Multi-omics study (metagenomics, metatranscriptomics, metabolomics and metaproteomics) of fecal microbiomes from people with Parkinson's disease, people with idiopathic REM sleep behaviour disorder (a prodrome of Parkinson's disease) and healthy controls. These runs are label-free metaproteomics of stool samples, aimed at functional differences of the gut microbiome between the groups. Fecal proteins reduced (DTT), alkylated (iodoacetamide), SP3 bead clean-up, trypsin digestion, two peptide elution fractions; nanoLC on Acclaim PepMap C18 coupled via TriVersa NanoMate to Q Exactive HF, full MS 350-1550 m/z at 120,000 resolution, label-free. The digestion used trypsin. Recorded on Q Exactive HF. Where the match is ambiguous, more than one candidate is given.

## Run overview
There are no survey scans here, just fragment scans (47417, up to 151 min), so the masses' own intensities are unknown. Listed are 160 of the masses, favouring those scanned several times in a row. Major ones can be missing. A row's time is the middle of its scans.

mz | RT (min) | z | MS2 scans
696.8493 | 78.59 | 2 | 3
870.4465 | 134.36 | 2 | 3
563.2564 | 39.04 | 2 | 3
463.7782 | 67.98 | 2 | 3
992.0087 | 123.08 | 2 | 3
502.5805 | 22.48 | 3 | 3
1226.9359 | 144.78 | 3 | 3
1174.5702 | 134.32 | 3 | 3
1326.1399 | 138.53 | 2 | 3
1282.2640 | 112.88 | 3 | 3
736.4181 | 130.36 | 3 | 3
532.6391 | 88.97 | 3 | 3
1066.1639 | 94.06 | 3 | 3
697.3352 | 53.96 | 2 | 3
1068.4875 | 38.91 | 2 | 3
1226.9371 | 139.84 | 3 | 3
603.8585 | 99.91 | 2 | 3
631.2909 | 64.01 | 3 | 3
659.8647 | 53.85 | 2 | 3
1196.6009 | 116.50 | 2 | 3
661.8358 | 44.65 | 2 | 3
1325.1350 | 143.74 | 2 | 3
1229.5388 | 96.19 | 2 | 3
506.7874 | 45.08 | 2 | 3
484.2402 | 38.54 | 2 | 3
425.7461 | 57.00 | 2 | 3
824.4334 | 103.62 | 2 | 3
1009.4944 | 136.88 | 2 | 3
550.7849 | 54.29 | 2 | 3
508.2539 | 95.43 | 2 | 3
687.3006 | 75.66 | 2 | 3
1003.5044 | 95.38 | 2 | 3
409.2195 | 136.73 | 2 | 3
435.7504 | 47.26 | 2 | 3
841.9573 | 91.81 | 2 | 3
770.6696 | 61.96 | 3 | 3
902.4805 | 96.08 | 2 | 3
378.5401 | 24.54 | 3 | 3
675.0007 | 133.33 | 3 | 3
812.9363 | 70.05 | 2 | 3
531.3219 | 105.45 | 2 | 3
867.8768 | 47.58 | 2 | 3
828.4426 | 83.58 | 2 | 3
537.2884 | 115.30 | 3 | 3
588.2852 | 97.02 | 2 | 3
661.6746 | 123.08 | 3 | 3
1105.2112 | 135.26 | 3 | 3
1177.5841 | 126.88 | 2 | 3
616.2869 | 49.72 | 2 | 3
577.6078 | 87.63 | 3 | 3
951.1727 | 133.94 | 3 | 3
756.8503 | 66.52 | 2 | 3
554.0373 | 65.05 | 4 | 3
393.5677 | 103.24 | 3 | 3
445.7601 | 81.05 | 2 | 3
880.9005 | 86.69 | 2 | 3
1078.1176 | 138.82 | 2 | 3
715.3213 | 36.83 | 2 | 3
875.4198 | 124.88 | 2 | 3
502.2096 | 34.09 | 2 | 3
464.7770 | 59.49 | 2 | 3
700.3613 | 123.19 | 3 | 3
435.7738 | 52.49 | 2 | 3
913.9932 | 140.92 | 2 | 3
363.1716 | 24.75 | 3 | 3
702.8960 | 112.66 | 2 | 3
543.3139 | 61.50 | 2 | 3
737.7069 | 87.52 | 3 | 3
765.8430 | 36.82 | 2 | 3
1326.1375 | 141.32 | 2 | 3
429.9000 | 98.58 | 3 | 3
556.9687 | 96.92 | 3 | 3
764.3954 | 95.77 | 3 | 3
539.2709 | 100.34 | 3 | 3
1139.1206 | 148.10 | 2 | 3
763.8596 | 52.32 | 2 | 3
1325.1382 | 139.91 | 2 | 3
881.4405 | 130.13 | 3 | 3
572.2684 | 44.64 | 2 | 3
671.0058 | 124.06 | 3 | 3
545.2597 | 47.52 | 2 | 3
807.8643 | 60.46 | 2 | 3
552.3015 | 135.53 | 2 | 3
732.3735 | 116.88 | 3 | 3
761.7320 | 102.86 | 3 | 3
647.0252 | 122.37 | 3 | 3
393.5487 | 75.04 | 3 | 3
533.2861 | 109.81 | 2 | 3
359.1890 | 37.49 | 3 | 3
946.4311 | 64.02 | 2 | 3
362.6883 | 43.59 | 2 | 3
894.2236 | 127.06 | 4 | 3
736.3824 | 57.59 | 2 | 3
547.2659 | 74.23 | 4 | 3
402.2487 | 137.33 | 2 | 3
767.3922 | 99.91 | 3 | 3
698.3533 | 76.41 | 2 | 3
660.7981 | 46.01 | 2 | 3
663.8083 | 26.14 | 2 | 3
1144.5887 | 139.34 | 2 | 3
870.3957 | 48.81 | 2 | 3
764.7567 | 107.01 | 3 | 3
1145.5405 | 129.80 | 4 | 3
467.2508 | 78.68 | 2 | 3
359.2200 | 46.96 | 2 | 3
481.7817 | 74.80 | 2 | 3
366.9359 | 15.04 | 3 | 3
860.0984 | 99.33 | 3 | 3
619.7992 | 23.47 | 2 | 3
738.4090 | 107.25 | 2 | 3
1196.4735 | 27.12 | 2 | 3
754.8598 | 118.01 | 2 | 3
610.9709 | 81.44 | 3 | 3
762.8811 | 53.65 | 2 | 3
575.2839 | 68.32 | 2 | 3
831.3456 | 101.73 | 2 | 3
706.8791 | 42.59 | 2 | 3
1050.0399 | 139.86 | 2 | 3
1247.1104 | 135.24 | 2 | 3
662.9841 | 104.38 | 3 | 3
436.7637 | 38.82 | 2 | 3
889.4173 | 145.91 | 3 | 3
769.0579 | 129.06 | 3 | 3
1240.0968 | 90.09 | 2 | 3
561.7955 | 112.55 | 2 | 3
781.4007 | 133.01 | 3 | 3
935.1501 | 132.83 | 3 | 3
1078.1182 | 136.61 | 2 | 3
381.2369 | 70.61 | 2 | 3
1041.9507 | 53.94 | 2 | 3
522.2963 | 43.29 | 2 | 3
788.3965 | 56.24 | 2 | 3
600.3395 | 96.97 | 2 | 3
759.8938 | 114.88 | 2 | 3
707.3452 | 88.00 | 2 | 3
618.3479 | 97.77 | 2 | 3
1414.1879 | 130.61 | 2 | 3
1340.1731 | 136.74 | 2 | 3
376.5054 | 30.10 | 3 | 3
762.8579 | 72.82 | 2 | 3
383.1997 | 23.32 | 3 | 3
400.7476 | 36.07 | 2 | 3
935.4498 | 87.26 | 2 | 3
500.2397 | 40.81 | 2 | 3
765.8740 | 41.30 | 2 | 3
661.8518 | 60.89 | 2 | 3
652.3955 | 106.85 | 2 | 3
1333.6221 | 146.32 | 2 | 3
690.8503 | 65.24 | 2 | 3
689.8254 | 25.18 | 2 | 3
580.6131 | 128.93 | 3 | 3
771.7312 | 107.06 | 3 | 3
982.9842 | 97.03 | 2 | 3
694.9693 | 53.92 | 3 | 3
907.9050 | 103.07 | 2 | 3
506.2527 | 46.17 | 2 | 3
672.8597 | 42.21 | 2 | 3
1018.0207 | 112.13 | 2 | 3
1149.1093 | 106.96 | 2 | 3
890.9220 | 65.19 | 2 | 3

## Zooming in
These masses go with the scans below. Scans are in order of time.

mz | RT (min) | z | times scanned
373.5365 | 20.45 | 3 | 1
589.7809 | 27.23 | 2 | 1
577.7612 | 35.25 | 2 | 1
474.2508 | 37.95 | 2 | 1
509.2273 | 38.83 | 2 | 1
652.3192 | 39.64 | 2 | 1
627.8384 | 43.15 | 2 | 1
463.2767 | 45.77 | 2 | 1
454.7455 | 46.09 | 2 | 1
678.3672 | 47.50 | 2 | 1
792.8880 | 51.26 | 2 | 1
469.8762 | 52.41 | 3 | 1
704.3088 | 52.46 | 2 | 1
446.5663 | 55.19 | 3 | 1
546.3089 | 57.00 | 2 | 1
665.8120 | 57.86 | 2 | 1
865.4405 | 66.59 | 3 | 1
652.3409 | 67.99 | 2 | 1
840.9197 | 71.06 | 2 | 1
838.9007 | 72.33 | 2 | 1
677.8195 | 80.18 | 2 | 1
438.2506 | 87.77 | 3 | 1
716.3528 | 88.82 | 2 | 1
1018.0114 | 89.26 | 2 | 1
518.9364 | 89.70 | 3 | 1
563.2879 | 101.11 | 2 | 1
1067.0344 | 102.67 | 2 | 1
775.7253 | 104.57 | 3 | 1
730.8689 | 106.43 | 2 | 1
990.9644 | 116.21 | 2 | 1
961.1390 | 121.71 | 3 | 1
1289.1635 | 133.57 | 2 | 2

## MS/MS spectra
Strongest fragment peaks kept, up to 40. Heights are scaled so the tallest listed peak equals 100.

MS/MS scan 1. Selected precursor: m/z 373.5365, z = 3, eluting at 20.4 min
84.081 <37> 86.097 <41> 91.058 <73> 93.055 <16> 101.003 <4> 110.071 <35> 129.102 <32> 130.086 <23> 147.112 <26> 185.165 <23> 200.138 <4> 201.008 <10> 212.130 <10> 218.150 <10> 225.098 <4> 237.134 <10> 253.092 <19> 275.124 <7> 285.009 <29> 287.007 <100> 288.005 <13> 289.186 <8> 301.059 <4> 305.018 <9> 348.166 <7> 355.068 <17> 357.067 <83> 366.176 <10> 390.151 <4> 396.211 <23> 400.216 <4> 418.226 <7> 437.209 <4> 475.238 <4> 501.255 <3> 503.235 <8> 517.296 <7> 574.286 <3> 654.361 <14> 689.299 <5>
Interpretation: VLDHHVEAAK
Posterior probability: 0.99
Annotation: Imm-K-NH3 (84.081); Imm-L/I (86.097); Imm-H (110.071); y1-H2O+ (129.102); y1-NH3+ (130.086); y1+ (147.112); a2+ (185.165); y2-H2O+ (200.138); y2+ (218.150); y3+ (289.186); int LDH (366.176); int DHH (390.151); y7++ (396.211); y4-H2O+ (400.216); y4+ (418.226); y9-H2O++ (501.255); int LDHH (503.235); y5+ (517.296); y6+ (654.361)

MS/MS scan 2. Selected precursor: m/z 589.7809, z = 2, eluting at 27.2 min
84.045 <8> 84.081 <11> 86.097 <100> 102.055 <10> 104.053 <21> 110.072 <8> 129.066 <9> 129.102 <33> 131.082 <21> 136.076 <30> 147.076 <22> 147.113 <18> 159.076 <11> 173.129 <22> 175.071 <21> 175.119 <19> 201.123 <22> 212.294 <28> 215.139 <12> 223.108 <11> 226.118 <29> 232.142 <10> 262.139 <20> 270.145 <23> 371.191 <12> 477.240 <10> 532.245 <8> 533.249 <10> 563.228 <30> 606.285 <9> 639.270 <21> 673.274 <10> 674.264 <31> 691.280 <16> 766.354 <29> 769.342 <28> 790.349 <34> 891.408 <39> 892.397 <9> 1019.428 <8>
Interpretation: SSLTVQGDEDK
Posterior probability: 0.99
Annotation: Imm-E-H2O (84.045); Imm-K-NH3 (84.081); Imm-L/I (86.097); Imm-E (102.055); y1-H2O+ (129.102); a2+ (147.076); y1+ (147.113); int SL-CO (173.129); b2+ (175.071); int SL (201.123); int LT (215.139); y2+ (262.139); b3-H2O+ (270.145); b4-H2O+ (371.191); y5+ (563.228); y6-H2O+ (673.274); y6-NH3+ (674.264); y6+ (691.280); y7+ (790.349); y8+ (891.408)

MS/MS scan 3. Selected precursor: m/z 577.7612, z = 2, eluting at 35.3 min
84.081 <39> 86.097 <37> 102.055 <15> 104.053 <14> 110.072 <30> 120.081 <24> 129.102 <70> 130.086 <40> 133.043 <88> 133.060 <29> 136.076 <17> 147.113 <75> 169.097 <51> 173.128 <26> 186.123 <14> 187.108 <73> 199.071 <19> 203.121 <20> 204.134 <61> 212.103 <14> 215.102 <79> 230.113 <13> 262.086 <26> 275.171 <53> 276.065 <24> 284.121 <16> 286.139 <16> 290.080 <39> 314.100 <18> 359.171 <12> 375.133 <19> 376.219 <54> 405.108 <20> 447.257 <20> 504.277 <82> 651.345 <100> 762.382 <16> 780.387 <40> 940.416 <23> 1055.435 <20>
Interpretation: VDC(cam)EFGATAGK
Posterior probability: 0.99
Annotation: Imm-K-NH3 (84.081); Imm-E (102.055); Imm-F (120.081); y1-H2O+ (129.102); y1-NH3+ (130.086); Imm-C(cam) (133.043); y1+ (147.113); y2-H2O+ (186.123); a2+ (187.108); y2+ (204.134); int GAT-H2O (212.103); b2+ (215.102); int GAT (230.113); int C(cam)E-CO (262.086); y3+ (275.171); int DC(cam) (276.065); int C(cam)E (290.080); b3+ (375.133); y4+ (376.219); int DC(cam)E (405.108); y5+ (447.257); y6+ (504.277); y7+ (651.345); y8-H2O+ (762.382); y8+ (780.387); y9+ (940.416)

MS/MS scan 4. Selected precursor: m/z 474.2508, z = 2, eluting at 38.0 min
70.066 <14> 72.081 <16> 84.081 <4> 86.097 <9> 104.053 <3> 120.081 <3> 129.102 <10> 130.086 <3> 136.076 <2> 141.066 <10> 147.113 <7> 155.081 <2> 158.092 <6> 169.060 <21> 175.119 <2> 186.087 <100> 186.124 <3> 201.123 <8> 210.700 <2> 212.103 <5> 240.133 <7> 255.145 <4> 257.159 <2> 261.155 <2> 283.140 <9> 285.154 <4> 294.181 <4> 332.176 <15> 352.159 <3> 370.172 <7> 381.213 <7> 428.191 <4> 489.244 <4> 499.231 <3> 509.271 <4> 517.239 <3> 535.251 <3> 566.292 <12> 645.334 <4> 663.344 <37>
Interpretation: ANVPGGASFK
Posterior probability: 0.99
Annotation: Imm-P (70.066); Imm-V (72.081); Imm-K-NH3 (84.081); Imm-F (120.081); y1-H2O+ (129.102); y1-NH3+ (130.086); y1+ (147.113); int PG (155.081); a2+ (158.092); b2-NH3+ (169.060); b2+ (186.087); int PGG (212.103); a3+ (257.159); int PGGA (283.140); b3+ (285.154); y2+ (294.181); y7++ (332.176); int PGGAS (370.172); y3+ (381.213); y5+ (509.271); int PGGASF (517.239); y6+ (566.292); y7-H2O+ (645.334); y7+ (663.344)

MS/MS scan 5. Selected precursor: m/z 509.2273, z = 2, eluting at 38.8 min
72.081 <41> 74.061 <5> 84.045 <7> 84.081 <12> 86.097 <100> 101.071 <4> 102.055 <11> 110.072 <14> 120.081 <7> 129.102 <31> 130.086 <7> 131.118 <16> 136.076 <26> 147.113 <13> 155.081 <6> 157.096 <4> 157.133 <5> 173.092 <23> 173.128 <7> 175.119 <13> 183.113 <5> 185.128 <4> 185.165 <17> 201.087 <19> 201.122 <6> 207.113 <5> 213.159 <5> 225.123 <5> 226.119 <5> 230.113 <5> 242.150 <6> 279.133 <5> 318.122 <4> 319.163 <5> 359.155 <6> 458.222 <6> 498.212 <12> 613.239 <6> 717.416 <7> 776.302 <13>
Interpretation: not identified

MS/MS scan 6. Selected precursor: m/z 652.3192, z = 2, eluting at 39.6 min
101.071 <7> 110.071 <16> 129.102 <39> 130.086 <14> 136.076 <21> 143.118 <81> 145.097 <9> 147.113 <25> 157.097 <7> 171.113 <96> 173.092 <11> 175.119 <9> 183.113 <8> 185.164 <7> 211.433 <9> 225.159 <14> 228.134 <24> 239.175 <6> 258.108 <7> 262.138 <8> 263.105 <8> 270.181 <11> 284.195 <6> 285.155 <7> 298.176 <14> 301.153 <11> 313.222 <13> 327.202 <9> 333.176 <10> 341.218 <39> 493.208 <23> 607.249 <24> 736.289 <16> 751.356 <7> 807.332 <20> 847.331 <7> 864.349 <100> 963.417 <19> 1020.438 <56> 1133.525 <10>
Interpretation: AVIGVGAENC(cam)ADK
Posterior probability: 0.99
Annotation: y1-H2O+ (129.102); y1-NH3+ (130.086); a2+ (143.118); y1+ (147.113); int GV (157.097); b2+ (171.113); int VGA (228.134); int GAE (258.108); y2+ (262.138); int VIG (270.181); b3+ (284.195); int GVGA (285.155); a4+ (313.222); int IGVG (327.202); y3+ (333.176); b4+ (341.218); y4+ (493.208); y5+ (607.249); y6+ (736.289); y7+ (807.332); y8+ (864.349); y9+ (963.417); y10+ (1020.438); y11+ (1133.525)

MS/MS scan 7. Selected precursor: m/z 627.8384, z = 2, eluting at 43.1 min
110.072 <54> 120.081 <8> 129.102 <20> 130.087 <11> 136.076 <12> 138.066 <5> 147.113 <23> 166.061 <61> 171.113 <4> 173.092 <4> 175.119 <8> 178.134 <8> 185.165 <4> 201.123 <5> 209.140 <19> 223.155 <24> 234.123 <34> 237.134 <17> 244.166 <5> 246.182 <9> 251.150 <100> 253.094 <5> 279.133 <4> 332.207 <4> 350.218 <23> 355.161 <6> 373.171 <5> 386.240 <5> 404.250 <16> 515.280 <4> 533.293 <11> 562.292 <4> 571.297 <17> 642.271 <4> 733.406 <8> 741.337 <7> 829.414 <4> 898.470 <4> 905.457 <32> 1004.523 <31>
Interpretation: IHVGDTVEGTVK
Posterior probability: 0.99
Annotation: Imm-H (110.072); y1-H2O+ (129.102); y1-NH3+ (130.087); y1+ (147.113); int TV (201.123); int HV-CO (209.140); a2+ (223.155); int HV (237.134); y2+ (246.182); b2+ (251.150); b3-H2O+ (332.207); b3+ (350.218); int VGDT (373.171); y4-H2O+ (386.240); y4+ (404.250); y5-H2O+ (515.280); y5+ (533.293); y11-H2O++ (562.292); y11++ (571.297); y7+ (733.406); y9+ (905.457); y10+ (1004.523)

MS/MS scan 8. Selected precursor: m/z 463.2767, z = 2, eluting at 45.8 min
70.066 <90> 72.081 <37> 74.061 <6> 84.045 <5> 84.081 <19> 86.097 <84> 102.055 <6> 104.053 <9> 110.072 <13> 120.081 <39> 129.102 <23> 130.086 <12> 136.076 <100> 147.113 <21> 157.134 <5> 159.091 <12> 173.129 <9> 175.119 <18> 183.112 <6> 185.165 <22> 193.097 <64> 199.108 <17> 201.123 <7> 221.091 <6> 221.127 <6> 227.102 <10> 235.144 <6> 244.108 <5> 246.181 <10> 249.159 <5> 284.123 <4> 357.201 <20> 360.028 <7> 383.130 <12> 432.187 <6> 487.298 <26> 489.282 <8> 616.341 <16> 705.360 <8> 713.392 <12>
Interpretation: LVPEGIAAR
Posterior probability: 0.80
Annotation: Imm-P (70.066); Imm-V (72.081); Imm-E-H2O (84.045); Imm-L/I (86.097); Imm-E (102.055); y1+ (175.119); a2+ (185.165); int PE-CO (199.108); int PE (227.102); int PEG (284.123); y7++ (357.201); y5+ (487.298); y6+ (616.341); y7+ (713.392)

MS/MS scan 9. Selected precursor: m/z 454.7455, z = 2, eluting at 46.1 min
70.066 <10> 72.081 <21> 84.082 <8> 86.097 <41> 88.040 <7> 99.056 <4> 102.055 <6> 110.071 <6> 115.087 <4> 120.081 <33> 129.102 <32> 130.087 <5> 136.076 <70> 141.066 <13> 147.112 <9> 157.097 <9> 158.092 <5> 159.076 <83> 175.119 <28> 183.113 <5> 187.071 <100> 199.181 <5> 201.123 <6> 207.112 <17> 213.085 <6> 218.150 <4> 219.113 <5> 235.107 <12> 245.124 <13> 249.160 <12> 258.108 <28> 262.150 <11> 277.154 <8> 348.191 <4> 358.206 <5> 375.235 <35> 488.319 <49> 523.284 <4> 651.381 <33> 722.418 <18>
Interpretation: DAAYIISR
Posterior probability: 0.99
Annotation: Imm-L/I (86.097); a1+ (88.040); Imm-Y (136.076); y1-NH3+ (158.092); a2+ (159.076); y1+ (175.119); int IS-H2O (183.113); b2+ (187.071); int IS (201.123); int AY-CO (207.112); int AY (235.107); y2-NH3+ (245.124); int YI-CO (249.160); b3+ (258.108); y2+ (262.150); int YI (277.154); int AYI (348.191); y3-NH3+ (358.206); y3+ (375.235); y4+ (488.319); y5+ (651.381); y6+ (722.418)

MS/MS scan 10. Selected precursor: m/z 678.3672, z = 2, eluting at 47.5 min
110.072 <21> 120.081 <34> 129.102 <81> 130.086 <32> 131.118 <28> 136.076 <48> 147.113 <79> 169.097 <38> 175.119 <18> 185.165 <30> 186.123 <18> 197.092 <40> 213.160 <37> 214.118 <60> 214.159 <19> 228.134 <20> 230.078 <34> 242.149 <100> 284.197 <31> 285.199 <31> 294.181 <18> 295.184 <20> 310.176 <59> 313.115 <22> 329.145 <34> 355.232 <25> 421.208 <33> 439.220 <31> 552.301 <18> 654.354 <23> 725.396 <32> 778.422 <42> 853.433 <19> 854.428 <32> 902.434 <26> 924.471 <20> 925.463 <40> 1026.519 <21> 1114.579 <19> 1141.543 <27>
Interpretation: IQLVNAGQDAAQK
Posterior probability: 0.90
Annotation: y1-H2O+ (129.102); y1-NH3+ (130.086); y1+ (147.113); a2+ (214.159); b2+ (242.149); b3+ (355.232); y9+ (902.434); y11+ (1114.579)

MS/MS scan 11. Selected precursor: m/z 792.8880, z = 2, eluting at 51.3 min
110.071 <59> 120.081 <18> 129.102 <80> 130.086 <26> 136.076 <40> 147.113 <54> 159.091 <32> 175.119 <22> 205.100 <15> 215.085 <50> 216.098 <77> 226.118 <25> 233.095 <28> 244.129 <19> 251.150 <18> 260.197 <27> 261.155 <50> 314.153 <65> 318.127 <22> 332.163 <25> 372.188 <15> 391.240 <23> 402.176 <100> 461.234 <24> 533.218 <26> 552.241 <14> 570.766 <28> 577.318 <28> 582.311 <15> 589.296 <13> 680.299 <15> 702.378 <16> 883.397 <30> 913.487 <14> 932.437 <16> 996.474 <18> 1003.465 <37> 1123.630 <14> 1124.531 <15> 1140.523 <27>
Interpretation: MTVLHADDIQAENK
Posterior probability: 0.99
Annotation: Imm-H (110.071); y1-H2O+ (129.102); y1-NH3+ (130.086); y1+ (147.113); a2+ (205.100); b2-H2O+ (215.085); b2+ (233.095); y2-NH3+ (244.129); int LH (251.150); y2+ (261.155); b3-H2O+ (314.153); b3+ (332.163); y3-H2O+ (372.188); y4+ (461.234); y10++ (570.766); b5+ (582.311); y5+ (589.296); y6+ (702.378); b8+ (883.397); y8+ (932.437); b9+ (996.474); y9+ (1003.465); b10+ (1124.531); y10+ (1140.523)

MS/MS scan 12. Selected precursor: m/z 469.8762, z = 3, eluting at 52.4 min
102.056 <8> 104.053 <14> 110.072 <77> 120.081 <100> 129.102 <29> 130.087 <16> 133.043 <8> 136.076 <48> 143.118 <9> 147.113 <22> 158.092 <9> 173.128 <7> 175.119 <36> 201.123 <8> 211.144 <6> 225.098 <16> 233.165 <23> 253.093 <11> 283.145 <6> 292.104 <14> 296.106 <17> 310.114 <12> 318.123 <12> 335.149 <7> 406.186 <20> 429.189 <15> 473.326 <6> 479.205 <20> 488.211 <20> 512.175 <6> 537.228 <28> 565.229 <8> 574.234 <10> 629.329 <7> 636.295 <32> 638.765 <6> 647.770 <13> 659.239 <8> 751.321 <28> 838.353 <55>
Interpretation: IFGDHSDVMAC(cam)R
Posterior probability: 0.99
Annotation: Imm-M (104.053); Imm-H (110.072); Imm-F (120.081); Imm-C(cam) (133.043); y1-NH3+ (158.092); y1+ (175.119); int HS (225.098); a2+ (233.165); int DH (253.093); int GDH (310.114); y2-NH3+ (318.123); y2+ (335.149); y3+ (406.186); y8-H2O++ (479.205); y8++ (488.211); y4+ (537.228); y10-H2O++ (565.229); y10++ (574.234); y5+ (636.295); y11-H2O++ (638.765); y11++ (647.770); y6+ (751.321); y7+ (838.353)

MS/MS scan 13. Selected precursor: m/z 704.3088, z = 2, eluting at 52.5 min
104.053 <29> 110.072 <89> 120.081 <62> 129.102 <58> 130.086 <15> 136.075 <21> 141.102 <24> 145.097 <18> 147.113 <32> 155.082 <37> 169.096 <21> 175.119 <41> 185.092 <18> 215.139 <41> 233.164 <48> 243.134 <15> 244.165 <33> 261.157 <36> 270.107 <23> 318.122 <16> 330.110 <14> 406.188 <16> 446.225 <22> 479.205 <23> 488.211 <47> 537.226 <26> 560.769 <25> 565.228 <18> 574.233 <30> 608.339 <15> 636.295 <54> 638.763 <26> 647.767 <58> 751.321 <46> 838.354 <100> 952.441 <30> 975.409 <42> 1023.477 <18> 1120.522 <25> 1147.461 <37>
Same neutral mass as scan 12, in a different charge state and at about the same time. Shared peaks include scan 12's y3+, y4+, y5+, y6+, y7+, y8++, y10++ and y11++.
Interpretation: IFGDHSDVMAC(cam)R
Posterior probability: 0.99
Annotation: Imm-M (104.053); Imm-H (110.072); Imm-F (120.081); y1+ (175.119); a2+ (233.164); b2+ (261.157); y2-NH3+ (318.122); y3+ (406.188); y8-H2O++ (479.205); y8++ (488.211); y4+ (537.226); y10-H2O++ (565.228); y10++ (574.233); y5+ (636.295); y11-H2O++ (638.763); y11++ (647.767); y6+ (751.321); y7+ (838.354); y8+ (975.409); y10+ (1147.461)

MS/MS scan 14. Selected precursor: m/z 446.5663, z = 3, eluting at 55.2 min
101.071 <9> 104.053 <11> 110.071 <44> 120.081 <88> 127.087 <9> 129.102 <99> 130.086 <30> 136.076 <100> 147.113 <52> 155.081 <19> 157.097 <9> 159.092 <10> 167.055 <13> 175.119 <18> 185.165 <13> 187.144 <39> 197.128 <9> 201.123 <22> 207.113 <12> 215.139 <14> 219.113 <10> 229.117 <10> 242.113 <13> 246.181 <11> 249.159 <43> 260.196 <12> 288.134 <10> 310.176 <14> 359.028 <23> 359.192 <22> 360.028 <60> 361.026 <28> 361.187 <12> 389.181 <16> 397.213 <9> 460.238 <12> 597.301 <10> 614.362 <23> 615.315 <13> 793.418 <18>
Interpretation: GVPGSFPVHTPDK
Posterior probability: 0.99
Annotation: Imm-H (110.071); Imm-F (120.081); a2+ (129.102); y1-NH3+ (130.086); y1+ (147.113); b2+ (157.097); int PGS (242.113); y3+ (359.192); int PGSF (389.181); y7++ (397.213); y4+ (460.238); y5+ (597.301); y7+ (793.418)

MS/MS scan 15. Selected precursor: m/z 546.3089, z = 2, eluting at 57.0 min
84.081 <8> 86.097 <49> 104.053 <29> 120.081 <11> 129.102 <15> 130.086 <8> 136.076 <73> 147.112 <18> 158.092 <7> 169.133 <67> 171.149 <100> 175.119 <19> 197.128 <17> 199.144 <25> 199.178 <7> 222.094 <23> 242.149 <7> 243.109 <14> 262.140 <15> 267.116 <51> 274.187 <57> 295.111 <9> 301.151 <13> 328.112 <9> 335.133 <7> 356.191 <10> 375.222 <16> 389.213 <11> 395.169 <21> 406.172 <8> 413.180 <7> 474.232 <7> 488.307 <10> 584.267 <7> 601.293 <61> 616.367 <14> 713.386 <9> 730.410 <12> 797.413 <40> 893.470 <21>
Interpretation: VVYNGALLDK
Posterior probability: 0.99
Annotation: Imm-K-NH3 (84.081); Imm-L/I (86.097); y1-H2O+ (129.102); y1-NH3+ (130.086); Imm-Y (136.076); y1+ (147.112); a2+ (171.149); b2+ (199.144); int GAL (242.149); int NGA (243.109); y2+ (262.140); int YNG (335.133); int NGAL (356.191); y3+ (375.222); int YNGA (406.172); y4+ (488.307); y6+ (616.367); y7-NH3+ (713.386); y7+ (730.410); y8+ (893.470)

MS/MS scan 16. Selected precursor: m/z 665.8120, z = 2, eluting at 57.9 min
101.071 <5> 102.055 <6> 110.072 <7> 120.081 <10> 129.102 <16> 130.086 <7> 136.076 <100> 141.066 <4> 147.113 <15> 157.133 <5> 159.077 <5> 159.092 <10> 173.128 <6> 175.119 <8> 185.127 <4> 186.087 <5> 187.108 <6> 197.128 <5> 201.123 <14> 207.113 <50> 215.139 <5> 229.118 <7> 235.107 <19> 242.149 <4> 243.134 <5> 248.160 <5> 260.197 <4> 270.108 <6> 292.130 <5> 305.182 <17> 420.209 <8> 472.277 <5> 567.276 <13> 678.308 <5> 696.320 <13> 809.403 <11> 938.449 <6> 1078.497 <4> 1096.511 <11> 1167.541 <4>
Interpretation: YAGTELEFDGTK
Posterior probability: 0.99
Annotation: Imm-E (102.055); Imm-F (120.081); y1-H2O+ (129.102); y1-NH3+ (130.086); Imm-Y (136.076); int GT-H2O (141.066); y1+ (147.113); int GT (159.077); a2+ (207.113); int EL-CO (215.139); b2+ (235.107); int EL (243.134); y2+ (248.160); b3+ (292.130); y3+ (305.182); y4+ (420.209); y5+ (567.276); y6-H2O+ (678.308); y6+ (696.320); y7+ (809.403); y8+ (938.449); y10-H2O+ (1078.497); y10+ (1096.511)

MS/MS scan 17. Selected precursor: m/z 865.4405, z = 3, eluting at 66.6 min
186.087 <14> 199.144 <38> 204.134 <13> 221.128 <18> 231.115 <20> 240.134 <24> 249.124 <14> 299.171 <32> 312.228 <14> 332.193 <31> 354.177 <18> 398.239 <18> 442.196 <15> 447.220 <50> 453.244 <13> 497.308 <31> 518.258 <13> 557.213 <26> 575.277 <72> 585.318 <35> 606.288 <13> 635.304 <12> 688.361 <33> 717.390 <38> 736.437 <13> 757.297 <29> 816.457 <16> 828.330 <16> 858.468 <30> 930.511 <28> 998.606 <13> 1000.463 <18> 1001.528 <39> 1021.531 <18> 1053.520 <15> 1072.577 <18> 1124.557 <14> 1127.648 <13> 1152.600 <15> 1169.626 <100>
Interpretation: VVLGQPAASDDAEATPAANVNTANAVK
Posterior probability: 0.90
Annotation: int GQ (186.087); b2+ (199.144); int PAA (240.134); int LGQ (299.171); b3+ (312.228); int GQPA (354.177); int VLGQ (398.239); int PAASD (442.196); int PAANV (453.244); b5+ (497.308); y12++ (585.318); y7+ (717.390); b8+ (736.437); y8+ (816.457); y10+ (1001.528); b11+ (1053.520); y11+ (1072.577); b12+ (1124.557); y12-NH3+ (1152.600); y12+ (1169.626)

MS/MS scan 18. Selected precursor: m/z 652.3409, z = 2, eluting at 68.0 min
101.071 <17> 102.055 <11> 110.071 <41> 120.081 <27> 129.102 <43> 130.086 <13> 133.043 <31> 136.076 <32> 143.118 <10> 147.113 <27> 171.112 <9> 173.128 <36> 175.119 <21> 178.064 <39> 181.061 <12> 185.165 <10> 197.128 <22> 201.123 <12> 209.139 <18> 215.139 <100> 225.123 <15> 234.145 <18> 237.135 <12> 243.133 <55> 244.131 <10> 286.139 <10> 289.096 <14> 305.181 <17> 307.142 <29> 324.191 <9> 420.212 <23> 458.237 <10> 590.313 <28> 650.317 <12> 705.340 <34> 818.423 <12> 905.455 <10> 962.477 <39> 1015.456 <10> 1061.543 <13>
Interpretation: no reliable match

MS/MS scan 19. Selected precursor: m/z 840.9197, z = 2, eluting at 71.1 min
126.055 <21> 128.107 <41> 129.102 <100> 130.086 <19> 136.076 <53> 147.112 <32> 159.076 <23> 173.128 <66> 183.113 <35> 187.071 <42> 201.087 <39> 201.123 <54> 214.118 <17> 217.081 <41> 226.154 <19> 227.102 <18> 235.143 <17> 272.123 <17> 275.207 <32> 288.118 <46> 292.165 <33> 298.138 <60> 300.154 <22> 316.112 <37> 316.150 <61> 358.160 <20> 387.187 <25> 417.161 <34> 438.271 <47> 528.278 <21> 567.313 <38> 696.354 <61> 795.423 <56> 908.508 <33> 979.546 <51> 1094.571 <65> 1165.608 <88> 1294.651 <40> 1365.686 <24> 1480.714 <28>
Interpretation: VTDAEADALVEEYKK
Posterior probability: 0.99
Annotation: y1-H2O+ (129.102); y1-NH3+ (130.086); Imm-Y (136.076); y1+ (147.112); int DA-CO (159.076); a2+ (173.128); b2-H2O+ (183.113); int DA (187.071); int AE (201.087); b2+ (201.123); int TD (217.081); int AEA (272.123); y2+ (275.207); int TDA (288.118); int YK (292.165); b3-H2O+ (298.138); int DAL (300.154); int DAE (316.112); b3+ (316.150); int VEE (358.160); b4+ (387.187); int TDAE (417.161); y3+ (438.271); y4+ (567.313); y5+ (696.354); y6+ (795.423); y7+ (908.508); y8+ (979.546); y9+ (1094.571); y10+ (1165.608); y11+ (1294.651); y12+ (1365.686); y13+ (1480.714)

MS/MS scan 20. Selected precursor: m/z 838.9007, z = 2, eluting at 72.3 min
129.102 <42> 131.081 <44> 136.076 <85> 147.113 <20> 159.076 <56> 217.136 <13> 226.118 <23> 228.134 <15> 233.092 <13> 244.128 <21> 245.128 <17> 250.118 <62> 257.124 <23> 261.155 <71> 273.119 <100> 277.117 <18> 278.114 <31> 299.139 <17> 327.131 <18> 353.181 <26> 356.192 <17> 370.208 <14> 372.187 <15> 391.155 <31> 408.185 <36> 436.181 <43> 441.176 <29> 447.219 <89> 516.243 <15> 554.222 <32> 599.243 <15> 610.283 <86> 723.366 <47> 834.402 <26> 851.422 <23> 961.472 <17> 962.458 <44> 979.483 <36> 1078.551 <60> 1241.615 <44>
Interpretation: SANYYVQQLYGENK
Posterior probability: 0.99
Annotation: y1-H2O+ (129.102); a2+ (131.081); Imm-Y (136.076); y1+ (147.113); b2+ (159.076); int VQ (228.134); y2-NH3+ (244.128); int NY-CO (250.118); int QQ (257.124); y2+ (261.155); b3+ (273.119); int NY (278.114); int YY-CO (299.139); int YY (327.131); int VQQ (356.192); int QQL (370.208); y3-H2O+ (372.187); a4+ (408.185); b4+ (436.181); int NYY (441.176); y4+ (447.219); b5+ (599.243); y5+ (610.283); y6+ (723.366); y7-NH3+ (834.402); y7+ (851.422); y8-H2O+ (961.472); y8-NH3+ (962.458); y8+ (979.483); y9+ (1078.551); y10+ (1241.615)

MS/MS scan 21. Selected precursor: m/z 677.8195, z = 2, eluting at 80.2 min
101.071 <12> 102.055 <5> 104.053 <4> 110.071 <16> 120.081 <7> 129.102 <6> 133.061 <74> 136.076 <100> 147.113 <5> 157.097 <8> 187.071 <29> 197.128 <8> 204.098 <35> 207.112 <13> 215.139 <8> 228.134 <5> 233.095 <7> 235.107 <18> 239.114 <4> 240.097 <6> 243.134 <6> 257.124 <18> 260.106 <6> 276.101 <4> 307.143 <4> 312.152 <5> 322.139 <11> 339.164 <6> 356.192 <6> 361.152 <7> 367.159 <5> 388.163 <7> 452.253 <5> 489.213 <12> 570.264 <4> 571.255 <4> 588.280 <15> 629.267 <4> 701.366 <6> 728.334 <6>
Interpretation: TMQQVLESAYAN
Posterior probability: 0.99
Annotation: Imm-Q (101.071); Imm-E (102.055); Imm-M (104.053); y1+ (133.061); Imm-Y (136.076); y2-NH3+ (187.071); y2+ (204.098); int AY-CO (207.112); int LE-CO (215.139); int QV (228.134); b2+ (233.095); int AY (235.107); int LE (243.134); int QQ (257.124); int MQ (260.106); int SAY (322.139); int QQV (356.192); b3+ (361.152); y3+ (367.159); int MQQ (388.163); b4+ (489.213); b5-H2O+ (570.264); b5-NH3+ (571.255); b5+ (588.280); b6+ (701.366)

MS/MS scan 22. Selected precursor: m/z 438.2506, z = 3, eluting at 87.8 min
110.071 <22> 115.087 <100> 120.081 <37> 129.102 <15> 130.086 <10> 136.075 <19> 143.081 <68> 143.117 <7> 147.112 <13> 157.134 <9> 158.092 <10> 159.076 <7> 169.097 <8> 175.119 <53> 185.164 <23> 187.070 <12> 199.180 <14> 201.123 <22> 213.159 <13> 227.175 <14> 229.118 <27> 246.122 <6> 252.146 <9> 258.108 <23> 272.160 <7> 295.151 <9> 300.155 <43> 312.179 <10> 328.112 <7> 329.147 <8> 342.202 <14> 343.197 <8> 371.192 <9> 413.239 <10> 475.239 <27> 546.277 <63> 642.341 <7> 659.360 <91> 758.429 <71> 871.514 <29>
Interpretation: AAADLLVLAYHR
Posterior probability: 0.99
Annotation: Imm-H (110.071); a2+ (115.087); Imm-Y (136.075); b2+ (143.081); y1-NH3+ (158.092); int AD-CO (159.076); y1+ (175.119); int LV-CO (185.164); int AD (187.070); int LL-CO (199.180); int DL-CO (201.123); int LV (213.159); int LL (227.175); int DL (229.118); int AAD (258.108); y2-NH3+ (295.151); int ADL (300.155); y2+ (312.179); b4+ (329.147); int DLL (342.202); int AADL (371.192); int ADLL (413.239); y3+ (475.239); y4+ (546.277); y5-NH3+ (642.341); y5+ (659.360); y6+ (758.429); y7+ (871.514)

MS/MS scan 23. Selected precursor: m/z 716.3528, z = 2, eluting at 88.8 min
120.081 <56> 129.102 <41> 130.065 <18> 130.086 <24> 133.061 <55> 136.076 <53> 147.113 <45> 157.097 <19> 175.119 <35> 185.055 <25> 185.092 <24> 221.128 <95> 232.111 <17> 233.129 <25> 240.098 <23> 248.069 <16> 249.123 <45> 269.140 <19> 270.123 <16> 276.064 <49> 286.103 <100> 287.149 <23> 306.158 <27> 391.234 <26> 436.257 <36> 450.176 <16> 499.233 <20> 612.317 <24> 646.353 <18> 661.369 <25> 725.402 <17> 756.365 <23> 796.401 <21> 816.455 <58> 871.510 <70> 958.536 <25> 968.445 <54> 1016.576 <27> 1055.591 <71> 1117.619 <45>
Interpretation: DC(cam)TPSPLC(cam)QLIK
Posterior probability: 0.99
Annotation: y1-H2O+ (129.102); y1-NH3+ (130.086); y1+ (147.113); a2+ (248.069); b2+ (276.064); y7++ (436.257); int PLC(cam)Q (499.233); int PLC(cam)QL (612.317); y5+ (661.369); int PLC(cam)QLI (725.402); y7+ (871.510); y8+ (958.536); y9+ (1055.591)

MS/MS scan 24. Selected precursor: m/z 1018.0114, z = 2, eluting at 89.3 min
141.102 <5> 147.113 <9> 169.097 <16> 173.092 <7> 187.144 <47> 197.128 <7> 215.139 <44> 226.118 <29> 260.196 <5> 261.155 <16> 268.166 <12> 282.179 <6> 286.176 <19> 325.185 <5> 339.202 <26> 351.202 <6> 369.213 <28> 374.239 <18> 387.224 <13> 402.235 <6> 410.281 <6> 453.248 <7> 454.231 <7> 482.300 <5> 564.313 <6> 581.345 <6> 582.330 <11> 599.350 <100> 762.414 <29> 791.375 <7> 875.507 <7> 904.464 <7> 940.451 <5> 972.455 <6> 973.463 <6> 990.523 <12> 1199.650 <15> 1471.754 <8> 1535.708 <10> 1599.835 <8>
Interpretation: TLATIGDNC(cam)VDIYPQLNK
Posterior probability: 0.99
Annotation: y1+ (147.113); int AT (173.092); a2+ (187.144); b2-H2O+ (197.128); b2+ (215.139); int PQ (226.118); y2+ (261.155); b3-H2O+ (268.166); b3+ (286.176); int PQL (339.202); b4-H2O+ (369.213); y3+ (374.239); b4+ (387.224); int PQLN (453.248); b5-H2O+ (482.300); y5+ (599.350); y6+ (762.414); y8+ (990.523); y13+ (1535.708)

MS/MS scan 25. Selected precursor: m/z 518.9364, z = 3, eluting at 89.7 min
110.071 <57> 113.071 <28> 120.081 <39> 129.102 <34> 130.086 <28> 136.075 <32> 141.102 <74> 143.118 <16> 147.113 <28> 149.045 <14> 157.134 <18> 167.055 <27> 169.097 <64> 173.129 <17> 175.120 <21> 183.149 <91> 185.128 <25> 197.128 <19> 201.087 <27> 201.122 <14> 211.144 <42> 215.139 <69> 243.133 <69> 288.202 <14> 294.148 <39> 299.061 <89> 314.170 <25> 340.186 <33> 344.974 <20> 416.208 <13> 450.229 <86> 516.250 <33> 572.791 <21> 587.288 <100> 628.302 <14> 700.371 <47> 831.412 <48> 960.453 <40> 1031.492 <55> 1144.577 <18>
Interpretation: APLELAEMLHSTSR
Posterior probability: 0.99
Annotation: Imm-H (110.071); a2+ (141.102); int LA-CO (157.134); b2+ (169.097); y1+ (175.120); int PL-CO (183.149); int LA (185.128); int AE (201.087); int PL (211.144); int LE-CO (215.139); int LE (243.133); y5++ (294.148); int ELA (314.170); int PLE (340.186); y7++ (416.208); y4+ (450.229); y9++ (516.250); y10++ (572.791); y5+ (587.288); y11-H2O++ (628.302); y6+ (700.371); y7+ (831.412); y8+ (960.453); y9+ (1031.492); y10+ (1144.577)

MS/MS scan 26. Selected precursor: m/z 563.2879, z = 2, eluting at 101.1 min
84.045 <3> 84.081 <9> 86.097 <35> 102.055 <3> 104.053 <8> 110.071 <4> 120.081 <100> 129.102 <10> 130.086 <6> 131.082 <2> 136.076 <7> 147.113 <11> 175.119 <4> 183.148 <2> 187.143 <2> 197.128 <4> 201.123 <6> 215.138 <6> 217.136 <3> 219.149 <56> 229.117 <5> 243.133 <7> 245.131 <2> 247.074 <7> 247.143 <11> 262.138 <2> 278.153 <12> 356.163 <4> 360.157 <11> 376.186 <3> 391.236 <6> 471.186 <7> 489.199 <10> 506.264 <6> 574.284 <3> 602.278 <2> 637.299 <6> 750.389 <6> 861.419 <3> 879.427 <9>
Interpretation: FVELMDIMK
Posterior probability: 0.99
Annotation: Imm-E-H2O (84.045); Imm-K-NH3 (84.081); Imm-L/I (86.097); Imm-E (102.055); Imm-M (104.053); Imm-F (120.081); y1-H2O+ (129.102); y1-NH3+ (130.086); y1+ (147.113); int VE-CO (201.123); int EL-CO (215.138); int LM-CO (217.136); a2+ (219.149); int VE (229.117); int EL (243.133); int LM (245.131); int MD (247.074); b2+ (247.143); y2+ (278.153); int LMD (360.157); b3+ (376.186); y3+ (391.236); int ELMD (489.199); y4+ (506.264); y5+ (637.299); y6+ (750.389); y7-H2O+ (861.419); y7+ (879.427)

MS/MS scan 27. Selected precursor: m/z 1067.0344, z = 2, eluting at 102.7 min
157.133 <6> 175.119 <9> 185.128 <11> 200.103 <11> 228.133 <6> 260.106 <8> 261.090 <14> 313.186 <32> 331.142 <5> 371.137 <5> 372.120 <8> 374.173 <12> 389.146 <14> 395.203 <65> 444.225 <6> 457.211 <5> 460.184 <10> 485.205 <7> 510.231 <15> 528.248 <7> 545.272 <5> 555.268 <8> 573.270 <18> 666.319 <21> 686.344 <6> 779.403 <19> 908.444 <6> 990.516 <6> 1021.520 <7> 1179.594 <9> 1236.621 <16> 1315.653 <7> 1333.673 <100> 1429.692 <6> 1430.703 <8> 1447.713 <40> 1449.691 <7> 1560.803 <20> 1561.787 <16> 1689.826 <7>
Interpretation: LAQMEINPGGTLELGVDYGR
Posterior probability: 0.99
Annotation: a2+ (157.133); y1+ (175.119); b2+ (185.128); int AQ (200.103); int IN (228.133); int QM (260.106); int ME (261.090); b3+ (313.186); int AQM (331.142); int QME-H2O (371.137); int MEI (374.173); int QME (389.146); y3+ (395.203); b4+ (444.225); int AQME (460.184); y4+ (510.231); a5+ (545.272); b5+ (573.270); y6+ (666.319); b6+ (686.344); y7+ (779.403); y8+ (908.444); y9+ (1021.520); y11+ (1179.594); y12+ (1236.621); y13-H2O+ (1315.653); y13+ (1333.673); y14-H2O+ (1429.692); y14-NH3+ (1430.703); y14+ (1447.713); y15+ (1560.803); y16+ (1689.826)

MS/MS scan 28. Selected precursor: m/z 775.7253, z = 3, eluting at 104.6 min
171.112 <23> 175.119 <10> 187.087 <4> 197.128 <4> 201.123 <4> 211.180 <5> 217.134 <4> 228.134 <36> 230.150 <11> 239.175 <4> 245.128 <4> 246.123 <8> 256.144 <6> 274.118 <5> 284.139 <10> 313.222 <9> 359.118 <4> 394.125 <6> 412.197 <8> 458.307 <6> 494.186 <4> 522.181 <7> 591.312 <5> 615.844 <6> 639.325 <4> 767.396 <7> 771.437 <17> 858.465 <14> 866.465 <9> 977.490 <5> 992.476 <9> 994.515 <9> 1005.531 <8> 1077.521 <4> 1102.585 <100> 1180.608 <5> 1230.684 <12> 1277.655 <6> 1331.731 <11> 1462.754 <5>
Interpretation: GLGLGADDYMTKPFSPSELVAR selected as M+1
Posterior probability: 0.99
Annotation: b2+ (171.112); y1+ (175.119); int PF-CO (217.134); b3+ (228.134); int TK (230.150); int PF (245.128); int GADD (359.118); int DDY (394.125); y4+ (458.307); y11++ (615.844); y7+ (771.437); y8+ (858.465); y18++ (992.476); y9+ (1005.531); y20++ (1077.521); y10+ (1102.585); y11+ (1230.684); y12+ (1331.731)

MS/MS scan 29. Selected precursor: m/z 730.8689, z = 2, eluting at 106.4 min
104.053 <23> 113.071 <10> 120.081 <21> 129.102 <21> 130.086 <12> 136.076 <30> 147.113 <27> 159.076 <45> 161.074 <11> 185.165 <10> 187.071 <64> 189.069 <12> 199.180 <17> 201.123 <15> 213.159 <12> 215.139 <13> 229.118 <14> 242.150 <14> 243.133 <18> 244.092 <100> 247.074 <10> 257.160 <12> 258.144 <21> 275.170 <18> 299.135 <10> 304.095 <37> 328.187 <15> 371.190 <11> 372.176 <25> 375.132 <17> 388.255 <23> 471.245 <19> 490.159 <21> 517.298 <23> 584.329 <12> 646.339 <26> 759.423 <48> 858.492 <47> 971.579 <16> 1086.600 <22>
Interpretation: DAGMDIVIEELQK
Posterior probability: 0.99
Annotation: Imm-M (104.053); y1-H2O+ (129.102); y1-NH3+ (130.086); y1+ (147.113); a2+ (159.076); int GM-CO (161.074); int IV-CO (185.165); b2+ (187.071); int GM (189.069); int DI-CO (201.123); int IV (213.159); int IE-CO (215.139); int DI (229.118); int LQ (242.150); int IE (243.133); b3+ (244.092); int MD (247.074); y2-H2O+ (257.160); y2-NH3+ (258.144); y2+ (275.170); int GMD (304.095); int DIV (328.187); int ELQ (371.190); int IEE (372.176); b4+ (375.132); y3+ (388.255); int VIEE (471.245); b5+ (490.159); y4+ (517.298); y5+ (646.339); y6+ (759.423); y7+ (858.492); y8+ (971.579); y9+ (1086.600)

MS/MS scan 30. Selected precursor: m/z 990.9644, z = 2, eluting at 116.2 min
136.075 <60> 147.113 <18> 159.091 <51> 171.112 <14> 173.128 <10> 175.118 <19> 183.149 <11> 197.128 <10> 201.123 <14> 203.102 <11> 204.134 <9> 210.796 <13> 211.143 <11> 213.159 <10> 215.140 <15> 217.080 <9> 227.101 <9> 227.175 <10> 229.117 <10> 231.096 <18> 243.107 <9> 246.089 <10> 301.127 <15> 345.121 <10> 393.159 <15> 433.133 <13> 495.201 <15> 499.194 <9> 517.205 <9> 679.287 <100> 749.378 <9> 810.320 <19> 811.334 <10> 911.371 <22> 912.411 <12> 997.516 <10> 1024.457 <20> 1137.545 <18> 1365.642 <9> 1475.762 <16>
Interpretation: GGWTDIDVIITMPSC(cam)MGK
Posterior probability: 0.99
Annotation: y1+ (147.113); Imm-W (159.091); int IT-H2O (197.128); int DI-CO (201.123); y2+ (204.134); int VI (213.159); int IT (215.140); int TD (217.080); int II (227.175); int DI (229.117); b3+ (301.127); int PSC(cam) (345.121); y4+ (495.201); b5-H2O+ (499.194); b5+ (517.205); y6+ (679.287); y7+ (810.320); y8+ (911.371); y9+ (1024.457); y10+ (1137.545)

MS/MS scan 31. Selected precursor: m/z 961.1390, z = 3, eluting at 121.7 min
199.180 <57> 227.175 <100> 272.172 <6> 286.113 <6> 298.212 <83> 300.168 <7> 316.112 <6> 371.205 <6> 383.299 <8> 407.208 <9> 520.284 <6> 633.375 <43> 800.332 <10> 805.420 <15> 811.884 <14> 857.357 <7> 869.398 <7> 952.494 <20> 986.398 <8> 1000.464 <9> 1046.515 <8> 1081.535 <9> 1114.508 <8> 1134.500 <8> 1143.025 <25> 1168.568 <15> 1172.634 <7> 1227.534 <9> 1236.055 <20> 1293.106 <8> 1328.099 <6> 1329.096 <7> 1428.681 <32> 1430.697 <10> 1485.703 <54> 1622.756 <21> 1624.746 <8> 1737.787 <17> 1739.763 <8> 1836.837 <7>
Interpretation: LLALWGNNYVDHGPYSEFGDLLTMR
Posterior probability: 0.99
Annotation: a2+ (199.180); b2+ (227.175); int GNN (286.113); b3+ (298.212); int LW (300.168); int ALW (371.205); y3+ (407.208); y4+ (520.284); y5+ (633.375); y7+ (805.420); y14++ (811.884); y15++ (869.398); y8+ (952.494); y17++ (1000.464); y9+ (1081.535); y19++ (1114.508); y20-NH3++ (1134.500); y20++ (1143.025); y10+ (1168.568); y21-NH3++ (1227.534); y21++ (1236.055); y12+ (1428.681); y13+ (1485.703); y14+ (1622.756); y15+ (1737.787); y16+ (1836.837)

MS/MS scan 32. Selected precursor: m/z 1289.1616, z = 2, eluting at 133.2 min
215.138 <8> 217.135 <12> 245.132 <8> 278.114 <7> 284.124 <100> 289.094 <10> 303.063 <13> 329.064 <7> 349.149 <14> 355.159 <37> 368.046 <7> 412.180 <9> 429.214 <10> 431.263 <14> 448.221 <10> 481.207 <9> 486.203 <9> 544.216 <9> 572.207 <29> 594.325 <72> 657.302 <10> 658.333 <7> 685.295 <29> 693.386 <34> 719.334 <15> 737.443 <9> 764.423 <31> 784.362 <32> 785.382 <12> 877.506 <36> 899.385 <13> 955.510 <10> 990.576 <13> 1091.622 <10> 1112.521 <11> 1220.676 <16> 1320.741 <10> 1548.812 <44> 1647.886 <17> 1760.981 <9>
Interpretation: MLPADAGC(cam)IVDNVETIIAVYNAVK selected as M+1
Posterior probability: 0.90
Annotation: a2+ (217.135); b2+ (245.132); int PAD (284.124); int AGC(cam) (289.094); int YNA (349.149); int PADA (355.159); int PADAG (412.180); y4+ (431.263); int PADAGC(cam) (572.207); y5+ (594.325); y6+ (693.386); y7+ (764.423); y8+ (877.506); y9+ (990.576); y10+ (1091.622); y11+ (1220.676); y14+ (1548.812); y15+ (1647.886); y16+ (1760.981)

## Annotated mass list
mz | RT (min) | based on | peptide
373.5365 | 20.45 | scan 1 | VLDHHVEAAK
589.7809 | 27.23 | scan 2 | SSLTVQGDEDK
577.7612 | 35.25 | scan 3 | VDC(cam)EFGATAGK
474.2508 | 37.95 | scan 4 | ANVPGGASFK
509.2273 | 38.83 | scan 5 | unassigned
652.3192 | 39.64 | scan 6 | AVIGVGAENC(cam)ADK
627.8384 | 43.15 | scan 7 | IHVGDTVEGTVK
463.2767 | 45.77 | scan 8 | LVPEGIAAR (uncertain)
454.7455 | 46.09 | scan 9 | DAAYIISR
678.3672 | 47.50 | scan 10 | IQLVNAGQDAAQK
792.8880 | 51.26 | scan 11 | MTVLHADDIQAENK
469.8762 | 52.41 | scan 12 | IFGDHSDVMAC(cam)R
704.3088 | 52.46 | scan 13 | IFGDHSDVMAC(cam)R
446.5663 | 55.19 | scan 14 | GVPGSFPVHTPDK
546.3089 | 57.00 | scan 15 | VVYNGALLDK
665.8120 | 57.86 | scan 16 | YAGTELEFDGTK
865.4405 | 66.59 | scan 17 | VVLGQPAASDDAEATPAANVNTANAVK
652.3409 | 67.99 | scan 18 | unassigned
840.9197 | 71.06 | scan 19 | VTDAEADALVEEYKK
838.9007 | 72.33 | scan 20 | SANYYVQQLYGENK
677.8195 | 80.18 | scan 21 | TMQQVLESAYAN
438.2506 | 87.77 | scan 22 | AAADLLVLAYHR
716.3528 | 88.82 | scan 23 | DC(cam)TPSPLC(cam)QLIK
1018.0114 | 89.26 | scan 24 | TLATIGDNC(cam)VDIYPQLNK
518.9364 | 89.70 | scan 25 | APLELAEMLHSTSR
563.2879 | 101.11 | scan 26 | FVELMDIMK
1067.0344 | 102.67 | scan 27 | LAQMEINPGGTLELGVDYGR
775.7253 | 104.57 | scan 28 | GLGLGADDYMTKPFSPSELVAR selected as M+1
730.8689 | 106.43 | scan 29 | DAGMDIVIEELQK
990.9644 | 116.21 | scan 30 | GGWTDIDVIITMPSC(cam)MGK
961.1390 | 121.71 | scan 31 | LLALWGNNYVDHGPYSEFGDLLTMR
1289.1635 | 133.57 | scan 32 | MLPADAGC(cam)IVDNVETIIAVYNAVK selected as M+1